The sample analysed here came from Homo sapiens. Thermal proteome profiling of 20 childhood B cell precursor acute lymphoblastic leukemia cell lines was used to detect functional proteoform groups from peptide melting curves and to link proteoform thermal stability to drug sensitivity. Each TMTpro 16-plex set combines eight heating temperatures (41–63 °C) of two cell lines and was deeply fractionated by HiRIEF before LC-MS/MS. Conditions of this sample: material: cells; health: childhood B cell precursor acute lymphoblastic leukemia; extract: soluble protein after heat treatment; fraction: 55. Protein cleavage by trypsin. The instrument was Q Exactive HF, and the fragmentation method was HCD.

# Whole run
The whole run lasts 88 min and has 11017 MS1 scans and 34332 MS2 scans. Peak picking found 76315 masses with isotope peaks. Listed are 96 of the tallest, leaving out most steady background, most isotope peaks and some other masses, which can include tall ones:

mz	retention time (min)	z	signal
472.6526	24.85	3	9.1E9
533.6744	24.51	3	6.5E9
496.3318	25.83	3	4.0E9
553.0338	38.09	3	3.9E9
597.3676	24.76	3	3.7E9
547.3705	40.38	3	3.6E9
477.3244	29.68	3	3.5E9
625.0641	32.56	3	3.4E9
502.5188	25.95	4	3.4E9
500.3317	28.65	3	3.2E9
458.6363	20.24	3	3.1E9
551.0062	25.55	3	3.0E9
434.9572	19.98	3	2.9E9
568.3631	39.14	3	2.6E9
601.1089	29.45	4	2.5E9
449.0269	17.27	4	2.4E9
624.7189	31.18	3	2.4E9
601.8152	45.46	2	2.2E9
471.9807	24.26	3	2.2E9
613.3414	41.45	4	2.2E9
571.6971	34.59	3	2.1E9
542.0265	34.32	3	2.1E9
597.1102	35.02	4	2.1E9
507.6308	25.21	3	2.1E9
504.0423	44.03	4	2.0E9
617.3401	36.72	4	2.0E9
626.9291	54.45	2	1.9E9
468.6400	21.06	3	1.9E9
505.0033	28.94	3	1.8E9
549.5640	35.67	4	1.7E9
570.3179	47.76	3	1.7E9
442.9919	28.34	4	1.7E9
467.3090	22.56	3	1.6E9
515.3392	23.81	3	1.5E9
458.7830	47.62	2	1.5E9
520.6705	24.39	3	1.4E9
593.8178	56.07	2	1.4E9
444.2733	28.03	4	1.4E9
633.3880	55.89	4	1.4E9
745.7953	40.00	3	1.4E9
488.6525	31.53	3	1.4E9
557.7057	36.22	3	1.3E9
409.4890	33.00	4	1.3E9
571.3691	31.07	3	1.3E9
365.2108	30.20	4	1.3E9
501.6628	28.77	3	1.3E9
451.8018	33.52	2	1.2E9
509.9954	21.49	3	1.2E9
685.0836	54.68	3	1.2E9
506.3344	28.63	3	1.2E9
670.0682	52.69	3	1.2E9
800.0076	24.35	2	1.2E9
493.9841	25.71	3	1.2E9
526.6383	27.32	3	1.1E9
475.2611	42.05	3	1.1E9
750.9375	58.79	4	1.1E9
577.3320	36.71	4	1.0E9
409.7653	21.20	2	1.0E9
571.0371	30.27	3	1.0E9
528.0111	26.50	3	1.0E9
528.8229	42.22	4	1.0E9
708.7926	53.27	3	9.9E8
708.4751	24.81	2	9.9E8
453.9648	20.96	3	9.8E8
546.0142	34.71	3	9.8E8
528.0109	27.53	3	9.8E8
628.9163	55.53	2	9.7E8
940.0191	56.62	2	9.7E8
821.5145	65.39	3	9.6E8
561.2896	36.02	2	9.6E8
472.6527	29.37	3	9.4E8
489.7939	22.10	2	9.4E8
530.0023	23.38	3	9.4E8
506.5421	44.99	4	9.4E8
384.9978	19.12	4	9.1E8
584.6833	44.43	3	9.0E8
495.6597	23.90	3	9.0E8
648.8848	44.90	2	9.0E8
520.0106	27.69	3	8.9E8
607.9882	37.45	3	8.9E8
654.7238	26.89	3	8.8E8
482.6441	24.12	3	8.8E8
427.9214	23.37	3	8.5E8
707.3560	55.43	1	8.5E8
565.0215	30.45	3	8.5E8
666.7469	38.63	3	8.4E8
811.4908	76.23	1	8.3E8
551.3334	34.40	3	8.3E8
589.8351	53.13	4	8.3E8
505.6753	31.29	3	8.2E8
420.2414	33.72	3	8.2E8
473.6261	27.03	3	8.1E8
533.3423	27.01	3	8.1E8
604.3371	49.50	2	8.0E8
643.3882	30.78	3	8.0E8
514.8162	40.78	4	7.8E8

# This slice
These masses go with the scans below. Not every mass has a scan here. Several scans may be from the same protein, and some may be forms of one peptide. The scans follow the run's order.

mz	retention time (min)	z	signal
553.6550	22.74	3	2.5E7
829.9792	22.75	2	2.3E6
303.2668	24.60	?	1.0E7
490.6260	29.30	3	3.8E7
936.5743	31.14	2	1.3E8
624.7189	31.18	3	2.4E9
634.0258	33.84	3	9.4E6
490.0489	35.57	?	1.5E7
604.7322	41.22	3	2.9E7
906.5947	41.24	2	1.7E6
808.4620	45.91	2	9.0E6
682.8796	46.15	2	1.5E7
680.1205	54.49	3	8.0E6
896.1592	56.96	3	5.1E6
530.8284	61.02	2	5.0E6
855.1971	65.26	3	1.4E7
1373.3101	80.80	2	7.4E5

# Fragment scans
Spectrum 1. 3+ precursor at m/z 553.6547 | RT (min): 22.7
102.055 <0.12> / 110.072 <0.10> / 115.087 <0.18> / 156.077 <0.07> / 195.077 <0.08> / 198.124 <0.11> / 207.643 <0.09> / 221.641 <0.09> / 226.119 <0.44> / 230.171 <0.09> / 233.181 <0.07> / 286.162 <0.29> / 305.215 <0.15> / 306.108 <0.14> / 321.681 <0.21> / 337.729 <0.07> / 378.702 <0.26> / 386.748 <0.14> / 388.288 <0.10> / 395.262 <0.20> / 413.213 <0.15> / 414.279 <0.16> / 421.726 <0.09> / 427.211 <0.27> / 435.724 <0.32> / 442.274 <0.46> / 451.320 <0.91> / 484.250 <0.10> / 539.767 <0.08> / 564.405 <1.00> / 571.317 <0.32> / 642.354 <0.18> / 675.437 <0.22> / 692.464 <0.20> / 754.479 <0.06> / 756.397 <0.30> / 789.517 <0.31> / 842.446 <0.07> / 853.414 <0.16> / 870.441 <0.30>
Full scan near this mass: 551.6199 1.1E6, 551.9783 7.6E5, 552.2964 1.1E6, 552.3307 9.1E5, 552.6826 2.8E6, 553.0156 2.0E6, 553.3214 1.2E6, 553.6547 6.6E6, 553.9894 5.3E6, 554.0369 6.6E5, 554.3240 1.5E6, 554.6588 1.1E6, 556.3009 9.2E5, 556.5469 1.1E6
Identified fragments: y1 (451.320), y2 (564.405), y3 (692.464), y4 (789.517), y4^2+ (395.262), b1 (442.274), b1^2+ (221.641), b2 (571.317), b2^2+ (286.162), b3 (642.354), b3^2+ (321.681), b4 (756.397), b4^2+ (378.702), b5 (870.441), b5^2+ (435.724), b6^2+ (484.250), y3-NH3 (675.437), y4-NH3^2+ (386.748), b5-NH3 (853.414), b5-NH3^2+ (427.211), b7-NH3^2+ (539.767), a1 (414.279), a5 (842.446), internal-PQ-CO (198.124), internal-PQ (226.119), immonium E (102.055), immonium H (110.072), tag ion (305.215)
Best match: [+304.2071]-HEANNPQLK[+304.2071]
Reliability: 99%

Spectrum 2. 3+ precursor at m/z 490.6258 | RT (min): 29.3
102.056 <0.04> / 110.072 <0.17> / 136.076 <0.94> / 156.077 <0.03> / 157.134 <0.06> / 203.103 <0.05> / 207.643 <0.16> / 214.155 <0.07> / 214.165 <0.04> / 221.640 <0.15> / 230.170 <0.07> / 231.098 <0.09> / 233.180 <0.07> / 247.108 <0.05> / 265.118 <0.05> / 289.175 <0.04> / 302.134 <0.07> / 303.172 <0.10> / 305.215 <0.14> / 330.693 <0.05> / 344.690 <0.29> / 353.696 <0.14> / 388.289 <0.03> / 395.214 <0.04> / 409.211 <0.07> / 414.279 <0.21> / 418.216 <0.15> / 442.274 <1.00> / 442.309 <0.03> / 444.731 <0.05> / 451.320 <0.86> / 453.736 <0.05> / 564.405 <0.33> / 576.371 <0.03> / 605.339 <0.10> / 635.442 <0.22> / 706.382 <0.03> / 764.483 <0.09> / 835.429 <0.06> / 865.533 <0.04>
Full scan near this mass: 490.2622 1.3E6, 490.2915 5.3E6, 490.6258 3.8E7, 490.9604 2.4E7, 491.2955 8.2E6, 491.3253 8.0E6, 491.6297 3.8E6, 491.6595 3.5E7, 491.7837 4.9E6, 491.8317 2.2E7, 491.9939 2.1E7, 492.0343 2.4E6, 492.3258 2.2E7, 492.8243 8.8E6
Identified fragments: y1 (451.320), y2 (564.405), y3 (635.442), y4 (764.483), y5 (865.533), b1 (442.274), b1^2+ (221.640), b2 (605.339), b2^2+ (303.172), b3 (706.382), b3^2+ (353.696), b4 (835.429), b4^2+ (418.216), b5^2+ (453.736), b3-H2O^2+ (344.690), b4-H2O^2+ (409.211), b5-H2O^2+ (444.731), a1 (414.279), internal-TE-CO (203.103), internal-TE (231.098), internal-YT-H2O (247.108), internal-YT (265.118), internal-TEA (302.134), immonium E (102.056), immonium H (110.072), immonium Y (136.076), tag ion (305.215)
Best match: [+304.2071]-HYTEAIK[+304.2071]
Reliability: 99%

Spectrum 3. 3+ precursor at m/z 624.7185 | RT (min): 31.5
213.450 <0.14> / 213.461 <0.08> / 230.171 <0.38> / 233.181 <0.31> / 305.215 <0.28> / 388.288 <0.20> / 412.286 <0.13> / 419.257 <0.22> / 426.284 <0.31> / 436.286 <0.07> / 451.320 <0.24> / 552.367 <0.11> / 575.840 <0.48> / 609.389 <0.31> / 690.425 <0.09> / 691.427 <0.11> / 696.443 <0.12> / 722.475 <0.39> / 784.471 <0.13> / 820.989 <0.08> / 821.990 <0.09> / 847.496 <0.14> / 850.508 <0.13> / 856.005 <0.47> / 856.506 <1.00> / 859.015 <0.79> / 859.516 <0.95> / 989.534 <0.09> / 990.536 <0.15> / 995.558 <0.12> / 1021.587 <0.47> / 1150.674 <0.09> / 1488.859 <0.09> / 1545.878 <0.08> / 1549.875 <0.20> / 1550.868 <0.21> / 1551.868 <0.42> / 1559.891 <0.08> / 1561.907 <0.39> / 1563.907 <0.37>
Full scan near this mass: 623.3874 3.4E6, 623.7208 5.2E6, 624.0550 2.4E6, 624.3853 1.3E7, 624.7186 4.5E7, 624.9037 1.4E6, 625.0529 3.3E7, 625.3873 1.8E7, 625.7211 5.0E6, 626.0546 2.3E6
Identified fragments: y1 (451.320), y2 (552.367), y3 (609.389), y4 (722.475), y7 (1021.587), b1 (419.257), b2^2+ (426.284), b5 (1150.674), b5^2+ (575.840), tag ion (305.215)
Best match: [+304.2071]-NK[+304.2071]PSDLGTK[+304.2071]
Reliability: 99%

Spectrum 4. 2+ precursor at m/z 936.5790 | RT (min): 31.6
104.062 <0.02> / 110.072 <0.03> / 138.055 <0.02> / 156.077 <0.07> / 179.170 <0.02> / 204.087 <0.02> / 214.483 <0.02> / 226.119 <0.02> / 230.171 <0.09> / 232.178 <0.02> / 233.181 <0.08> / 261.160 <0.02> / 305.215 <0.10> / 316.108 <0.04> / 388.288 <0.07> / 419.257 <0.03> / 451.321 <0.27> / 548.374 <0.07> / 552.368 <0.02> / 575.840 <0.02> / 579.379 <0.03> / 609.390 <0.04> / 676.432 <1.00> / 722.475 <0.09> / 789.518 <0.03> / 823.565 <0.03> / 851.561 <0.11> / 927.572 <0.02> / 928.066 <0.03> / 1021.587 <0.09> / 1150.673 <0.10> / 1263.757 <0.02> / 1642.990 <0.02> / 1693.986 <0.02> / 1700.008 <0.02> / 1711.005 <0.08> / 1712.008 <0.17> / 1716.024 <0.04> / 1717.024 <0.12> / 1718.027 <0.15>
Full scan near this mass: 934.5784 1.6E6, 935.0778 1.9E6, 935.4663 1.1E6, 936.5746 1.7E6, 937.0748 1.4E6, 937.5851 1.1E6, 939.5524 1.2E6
The same neutral mass as scan 3, at another charge and at about the same time. Recurring here: scan 3's b1, b5, b5^2+, y1, y2, y3, y4 and y7.
Identified fragments: y1 (451.321), y2 (552.368), y3 (609.390), y4 (722.475), y7 (1021.587), b1 (419.257), b2 (851.561), b5 (1150.673), b5^2+ (575.840), b6 (1263.757), a2 (823.565), parent-H2O^2+ (927.572), parent-NH3^2+ (928.066), tag ion (305.215)
Best match: [+304.2071]-NK[+304.2071]PSDLGTK[+304.2071]
Reliability: 90%

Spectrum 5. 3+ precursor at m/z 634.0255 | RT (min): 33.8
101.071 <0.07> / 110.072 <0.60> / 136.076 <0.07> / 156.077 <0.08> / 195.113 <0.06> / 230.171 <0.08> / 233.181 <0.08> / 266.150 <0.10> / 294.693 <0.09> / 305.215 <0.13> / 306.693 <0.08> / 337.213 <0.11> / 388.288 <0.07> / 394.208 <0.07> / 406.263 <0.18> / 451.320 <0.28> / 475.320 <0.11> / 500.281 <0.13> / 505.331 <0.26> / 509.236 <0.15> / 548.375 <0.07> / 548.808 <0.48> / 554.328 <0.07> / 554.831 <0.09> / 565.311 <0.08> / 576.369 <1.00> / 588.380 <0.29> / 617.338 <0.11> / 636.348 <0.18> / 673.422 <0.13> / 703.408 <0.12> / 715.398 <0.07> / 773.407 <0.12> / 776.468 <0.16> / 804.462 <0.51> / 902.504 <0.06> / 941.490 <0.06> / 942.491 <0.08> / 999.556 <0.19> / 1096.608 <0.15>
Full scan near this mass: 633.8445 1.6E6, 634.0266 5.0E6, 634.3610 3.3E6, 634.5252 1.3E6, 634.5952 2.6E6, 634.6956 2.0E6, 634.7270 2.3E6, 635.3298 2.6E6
Identified fragments: y1 (451.320), y2 (588.380), y2^2+ (294.693), y3 (703.408), y5 (902.504), y6 (999.556), y6^2+ (500.281), y7 (1096.608), y7^2+ (548.808), b1 (406.263), b2 (505.331), b3 (576.369), b4 (673.422), b5 (804.462), a3 (548.375), a5 (776.468), internal-PP (195.113), internal-PPA (266.150), internal-PPAQ (394.208), internal-PPAQD (509.236), immonium Q (101.071), immonium H (110.072), tag ion (305.215)
Best match: [+304.2071]-TVAPMPPAQDHK[+304.2071]
Reliability: 99%

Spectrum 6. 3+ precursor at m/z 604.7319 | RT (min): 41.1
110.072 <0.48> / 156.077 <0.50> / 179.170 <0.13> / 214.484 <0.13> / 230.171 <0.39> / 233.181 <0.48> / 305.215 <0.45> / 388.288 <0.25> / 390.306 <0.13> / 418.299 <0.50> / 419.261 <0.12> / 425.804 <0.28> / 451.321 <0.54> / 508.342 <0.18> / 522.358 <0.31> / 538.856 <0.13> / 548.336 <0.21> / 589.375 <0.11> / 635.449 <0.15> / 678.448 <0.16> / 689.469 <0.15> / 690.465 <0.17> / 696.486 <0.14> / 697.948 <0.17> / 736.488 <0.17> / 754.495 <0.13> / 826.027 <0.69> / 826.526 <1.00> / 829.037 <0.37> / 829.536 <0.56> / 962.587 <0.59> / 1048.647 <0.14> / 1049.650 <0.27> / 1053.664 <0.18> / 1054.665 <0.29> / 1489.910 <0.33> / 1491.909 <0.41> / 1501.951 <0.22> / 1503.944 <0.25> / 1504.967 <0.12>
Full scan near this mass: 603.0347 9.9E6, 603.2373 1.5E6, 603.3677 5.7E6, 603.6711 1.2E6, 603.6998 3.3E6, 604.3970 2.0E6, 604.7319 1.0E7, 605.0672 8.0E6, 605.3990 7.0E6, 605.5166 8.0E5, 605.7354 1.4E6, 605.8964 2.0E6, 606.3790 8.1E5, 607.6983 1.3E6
Identified fragments: y1 (451.321), y2 (522.358), y3 (635.449), y4 (736.488), y6 (962.587), y7^2+ (697.948), b1 (418.299), b2^2+ (425.804), b4^2+ (538.856), b5^2+ (589.375), a1 (390.306), tag ion (305.215)
Best match: [+304.2071]-IK[+304.2071]PETLAK[+304.2071]
Reliability: 99%

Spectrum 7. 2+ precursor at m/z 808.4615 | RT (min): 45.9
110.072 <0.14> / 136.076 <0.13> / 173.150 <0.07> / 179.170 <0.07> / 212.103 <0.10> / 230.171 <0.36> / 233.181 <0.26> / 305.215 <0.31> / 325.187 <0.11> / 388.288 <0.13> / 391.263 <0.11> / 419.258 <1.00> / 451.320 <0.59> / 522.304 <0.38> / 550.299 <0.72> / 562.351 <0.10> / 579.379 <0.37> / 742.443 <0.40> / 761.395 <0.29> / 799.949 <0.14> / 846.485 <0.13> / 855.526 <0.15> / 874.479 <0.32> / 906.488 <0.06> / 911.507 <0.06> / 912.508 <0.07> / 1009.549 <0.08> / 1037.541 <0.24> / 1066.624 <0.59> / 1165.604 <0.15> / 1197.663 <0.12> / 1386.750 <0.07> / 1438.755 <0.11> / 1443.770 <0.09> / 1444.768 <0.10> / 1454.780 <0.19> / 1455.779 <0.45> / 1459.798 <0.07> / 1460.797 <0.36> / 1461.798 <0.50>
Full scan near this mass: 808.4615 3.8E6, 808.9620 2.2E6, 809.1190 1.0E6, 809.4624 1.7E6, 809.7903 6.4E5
Identified fragments: y1 (451.320), y2 (579.379), y3 (742.443), y4 (855.526), y6 (1066.624), y7 (1197.663), b1 (419.258), b2 (550.299), b4 (761.395), b5 (874.479), b6 (1037.541), b7 (1165.604), y2-NH3 (562.351), a1 (391.263), a2 (522.304), a5 (846.485), a6 (1009.549), parent-NH3^2+ (799.949), internal-PN (212.103), internal-PNL (325.187), immonium Y (136.076), tag ion (305.215)
Best match: [+304.2071]-NMPNLYQK[+304.2071]
Reliability: 99%

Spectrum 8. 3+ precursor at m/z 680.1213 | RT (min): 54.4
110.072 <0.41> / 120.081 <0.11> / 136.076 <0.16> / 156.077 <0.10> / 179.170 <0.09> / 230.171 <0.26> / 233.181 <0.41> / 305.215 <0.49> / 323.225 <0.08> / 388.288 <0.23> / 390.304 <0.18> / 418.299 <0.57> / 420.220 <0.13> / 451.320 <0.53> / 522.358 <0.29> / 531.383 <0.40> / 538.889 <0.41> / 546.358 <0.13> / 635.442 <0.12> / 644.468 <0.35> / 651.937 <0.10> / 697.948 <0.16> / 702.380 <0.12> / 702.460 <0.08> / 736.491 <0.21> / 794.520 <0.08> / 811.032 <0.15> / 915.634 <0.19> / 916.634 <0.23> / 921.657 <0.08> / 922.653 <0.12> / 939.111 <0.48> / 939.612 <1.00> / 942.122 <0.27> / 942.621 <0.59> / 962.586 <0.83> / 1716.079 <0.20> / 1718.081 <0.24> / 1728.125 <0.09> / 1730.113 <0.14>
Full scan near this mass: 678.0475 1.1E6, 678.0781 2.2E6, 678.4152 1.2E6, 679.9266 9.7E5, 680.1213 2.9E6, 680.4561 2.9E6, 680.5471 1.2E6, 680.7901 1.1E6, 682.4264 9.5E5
Compared with scan 6, the neutral mass is about 226.17 Da heavier. The peaks in common include scan 6's b1, y1, y2, y3, y4, y6 and y7^2+. Shifted by that mass, divided by the ion's charge: that scan's b2^2+ to 538.889 (b4^2+ here), b4^2+ to 651.937 (b6^2+ here), b5^2+ to 702.460 (b7^2+ here).
Identified fragments: y1 (451.320), y2 (522.358), y3 (635.442), y4 (736.491), y6 (962.586), y7^2+ (697.948), y9^2+ (811.032), b1 (418.299), b2 (531.383), b3 (644.468), b4^2+ (538.889), b6^2+ (651.937), b7^2+ (702.460), b9^2+ (794.520), a1 (390.304), tag ion (305.215)
Best match: [+304.2071]-ILIK[+304.2071]PETLAK[+304.2071]
Reliability: 99%

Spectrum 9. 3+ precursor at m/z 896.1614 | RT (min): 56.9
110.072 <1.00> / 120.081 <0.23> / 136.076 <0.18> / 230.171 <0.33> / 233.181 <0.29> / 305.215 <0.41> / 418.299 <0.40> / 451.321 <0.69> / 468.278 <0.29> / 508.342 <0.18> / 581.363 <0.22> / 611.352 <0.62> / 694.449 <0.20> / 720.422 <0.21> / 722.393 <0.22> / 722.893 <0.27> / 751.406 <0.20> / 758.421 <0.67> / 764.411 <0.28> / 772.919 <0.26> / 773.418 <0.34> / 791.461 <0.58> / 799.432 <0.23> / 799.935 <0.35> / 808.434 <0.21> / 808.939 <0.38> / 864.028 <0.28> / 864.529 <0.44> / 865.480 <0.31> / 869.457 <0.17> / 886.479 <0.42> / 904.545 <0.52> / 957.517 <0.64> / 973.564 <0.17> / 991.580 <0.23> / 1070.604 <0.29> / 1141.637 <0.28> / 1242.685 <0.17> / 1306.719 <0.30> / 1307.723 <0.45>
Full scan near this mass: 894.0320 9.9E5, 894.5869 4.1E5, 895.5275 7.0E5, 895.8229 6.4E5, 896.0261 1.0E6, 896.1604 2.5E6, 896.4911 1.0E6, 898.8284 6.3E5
Identified fragments: y1 (451.321), y2 (611.352), y3 (758.421), y4 (886.479), y5 (957.517), y6 (1070.604), y7 (1141.637), y8 (1242.685), b1 (418.299), b4 (720.422), b5 (791.461), b6 (904.545), b7 (991.580), b10 (1306.719), b11^2+ (722.393), b12^2+ (772.919), b13^2+ (808.434), y4-NH3 (869.457), b7-H2O (973.564), b12-NH3^2+ (764.411), b13-H2O^2+ (799.432), immonium H (110.072), immonium F (120.081), tag ion (305.215), b11^2+ isotope (722.893), b12^2+ isotope (773.418), b13-H2O^2+ isotope (799.935), b13^2+ isotope (808.939), b10 isotope (1307.723)
Best match: [+304.2071]-ISNTAISISDHTALAQFC[+57.0215]K[+304.2071] as its M+1 isotope
Reliability: 99%

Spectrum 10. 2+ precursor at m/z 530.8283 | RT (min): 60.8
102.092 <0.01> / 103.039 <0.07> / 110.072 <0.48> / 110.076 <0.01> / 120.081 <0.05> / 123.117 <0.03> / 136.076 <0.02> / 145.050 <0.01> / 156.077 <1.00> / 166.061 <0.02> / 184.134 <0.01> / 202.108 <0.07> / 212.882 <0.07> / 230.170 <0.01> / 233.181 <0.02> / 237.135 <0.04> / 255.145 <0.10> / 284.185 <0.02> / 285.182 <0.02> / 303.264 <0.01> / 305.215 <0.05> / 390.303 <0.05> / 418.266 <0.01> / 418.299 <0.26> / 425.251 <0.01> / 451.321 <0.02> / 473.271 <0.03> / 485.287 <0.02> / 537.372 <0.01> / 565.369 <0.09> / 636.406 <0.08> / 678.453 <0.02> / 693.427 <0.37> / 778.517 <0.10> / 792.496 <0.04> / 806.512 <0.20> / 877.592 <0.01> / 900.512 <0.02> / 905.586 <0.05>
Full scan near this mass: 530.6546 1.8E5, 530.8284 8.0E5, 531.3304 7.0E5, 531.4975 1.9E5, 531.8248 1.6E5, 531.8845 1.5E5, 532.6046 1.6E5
Identified fragments: y1 (156.077), y2 (255.145), y4 (425.251), b1 (418.299), b2 (565.369), b3 (636.406), b4 (693.427), b5 (806.512), b6 (905.586), y2-H2O (237.135), a1 (390.303), a2 (537.372), a5 (778.517), immonium H (110.072), immonium F (120.081), tag ion (305.215)
Best match: [+304.2071]-LFAGLVH
Reliability: 98%

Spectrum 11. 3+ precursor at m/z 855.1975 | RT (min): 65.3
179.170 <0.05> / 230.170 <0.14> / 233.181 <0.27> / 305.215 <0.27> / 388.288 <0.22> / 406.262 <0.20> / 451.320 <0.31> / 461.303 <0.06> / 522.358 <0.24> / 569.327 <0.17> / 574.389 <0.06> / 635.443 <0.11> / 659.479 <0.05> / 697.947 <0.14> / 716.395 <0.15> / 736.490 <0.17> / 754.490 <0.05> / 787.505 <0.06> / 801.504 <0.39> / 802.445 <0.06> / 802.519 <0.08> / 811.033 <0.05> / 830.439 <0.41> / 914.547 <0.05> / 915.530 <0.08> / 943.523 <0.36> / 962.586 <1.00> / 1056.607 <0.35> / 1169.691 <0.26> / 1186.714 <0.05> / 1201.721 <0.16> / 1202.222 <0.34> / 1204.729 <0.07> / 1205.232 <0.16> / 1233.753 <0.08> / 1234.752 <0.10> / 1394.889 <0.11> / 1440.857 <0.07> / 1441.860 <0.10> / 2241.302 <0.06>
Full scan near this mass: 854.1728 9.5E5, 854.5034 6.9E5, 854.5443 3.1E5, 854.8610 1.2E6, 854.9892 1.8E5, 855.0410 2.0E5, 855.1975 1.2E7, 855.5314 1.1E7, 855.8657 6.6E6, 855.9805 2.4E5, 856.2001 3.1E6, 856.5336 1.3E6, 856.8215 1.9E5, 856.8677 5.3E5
Relative to scan 8, the neutral mass is about 525.23 Da heavier. The peaks in common include that scan's y1, y2, y3, y4, y6, y7^2+ and y9^2+. Shifted by that mass, divided by the ion's charge: scan 8's b1 to 943.523 (b5 here), b2 to 1056.607 (b6 here), b3 to 1169.691 (b7 here), b4^2+ to 801.504 (b8^2+ here), b6^2+ to 914.547 (b10^2+ here).
Identified fragments: y1 (451.320), y2 (522.358), y3 (635.443), y4 (736.490), y6 (962.586), y7 (1394.889), y7^2+ (697.947), y8^2+ (754.490), y9^2+ (811.033), b1 (406.262), b2 (569.327), b3 (716.395), b4 (830.439), b5 (943.523), b6 (1056.607), b7 (1169.691), b8^2+ (801.504), b10^2+ (914.547), y9-NH3^2+ (802.519), a4 (802.445), a5 (915.530), internal-LIK[+304.2071] (659.479), tag ion (305.215)
Best match: [+304.2071]-TYFNILIK[+304.2071]PETLAK[+304.2071]
Reliability: 99%

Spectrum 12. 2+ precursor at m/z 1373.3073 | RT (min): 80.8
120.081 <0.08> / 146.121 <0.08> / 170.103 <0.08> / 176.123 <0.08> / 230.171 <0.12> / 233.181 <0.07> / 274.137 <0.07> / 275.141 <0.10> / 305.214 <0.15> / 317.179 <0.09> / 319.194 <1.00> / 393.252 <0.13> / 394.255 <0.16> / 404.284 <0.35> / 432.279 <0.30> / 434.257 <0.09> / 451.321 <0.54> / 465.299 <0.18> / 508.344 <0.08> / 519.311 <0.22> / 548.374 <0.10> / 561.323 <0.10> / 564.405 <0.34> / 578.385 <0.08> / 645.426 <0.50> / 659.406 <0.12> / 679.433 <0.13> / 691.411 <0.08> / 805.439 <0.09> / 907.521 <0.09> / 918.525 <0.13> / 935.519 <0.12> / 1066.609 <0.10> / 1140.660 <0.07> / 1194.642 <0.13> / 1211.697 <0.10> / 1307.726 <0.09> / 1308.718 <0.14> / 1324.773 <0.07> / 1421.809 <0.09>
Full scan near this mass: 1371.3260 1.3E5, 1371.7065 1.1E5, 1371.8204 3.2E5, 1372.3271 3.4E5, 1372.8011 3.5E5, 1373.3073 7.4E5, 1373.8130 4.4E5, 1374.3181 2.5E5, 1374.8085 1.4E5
Identified fragments: y1 (451.321), y2 (564.405), y3 (679.433), y7 (1140.660), y8 (1211.697), y9 (1324.773), b1 (404.284), b2 (519.311), b5 (805.439), b6 (918.525), b8 (1194.642), b9 (1307.726), immonium F (120.081), tag ion (305.214), b9 isotope (1308.718)
Best match: [+304.2071]-VDQGTLFELILAANYLDIK[+304.2071] as its M+1 isotope
Reliability: 90%

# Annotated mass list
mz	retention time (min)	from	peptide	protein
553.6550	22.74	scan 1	[+304.2071]-HEANNPQLK[+304.2071]	STIP1
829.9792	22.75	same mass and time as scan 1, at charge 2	[+304.2071]-HEANNPQLK[+304.2071]	STIP1
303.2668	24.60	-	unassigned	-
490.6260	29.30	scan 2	[+304.2071]-HYTEAIK[+304.2071]	STIP1
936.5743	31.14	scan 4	[+304.2071]-NK[+304.2071]PSDLGTK[+304.2071]	STIP1
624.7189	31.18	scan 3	[+304.2071]-NK[+304.2071]PSDLGTK[+304.2071]	STIP1
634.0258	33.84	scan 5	[+304.2071]-TVAPMPPAQDHK[+304.2071]	GART
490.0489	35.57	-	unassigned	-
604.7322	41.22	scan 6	[+304.2071]-IK[+304.2071]PETLAK[+304.2071]	NRDC
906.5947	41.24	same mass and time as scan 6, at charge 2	[+304.2071]-IK[+304.2071]PETLAK[+304.2071]	NRDC
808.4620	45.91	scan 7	[+304.2071]-NMPNLYQK[+304.2071]	STIP1
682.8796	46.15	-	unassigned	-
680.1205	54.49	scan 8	[+304.2071]-ILIK[+304.2071]PETLAK[+304.2071]	NRDC
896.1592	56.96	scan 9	[+304.2071]-ISNTAISISDHTALAQFC[+57.0215]K[+304.2071] as its M+1 isotope	GART
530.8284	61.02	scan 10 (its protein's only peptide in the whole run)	[+304.2071]-LFAGLVH	CRYL1 (rests on one peptide)
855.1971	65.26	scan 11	[+304.2071]-TYFNILIK[+304.2071]PETLAK[+304.2071]	NRDC
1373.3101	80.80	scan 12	[+304.2071]-VDQGTLFELILAANYLDIK[+304.2071] as its M+1 isotope	SKP1

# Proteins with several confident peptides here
- Scans 1, 2, 3, 4 and 7: 4 peptides of Stress-induced-phosphoprotein 1 (STIP1, P31948). These scans cover residues 101-109, 129-136, 161-169 and 382-388 of its 543 residues.
- Scans 5 and 9: 2 peptides of Trifunctional purine biosynthetic protein adenosine-3 (GART, P22102). These scans cover residues 45-63 and 208-219 of its 1010 residues.
- Scans 6, 8 and 11: 3 peptides of Nardilysin (NRDC, O43847). These scans cover residues 801-814 of its 1151 residues.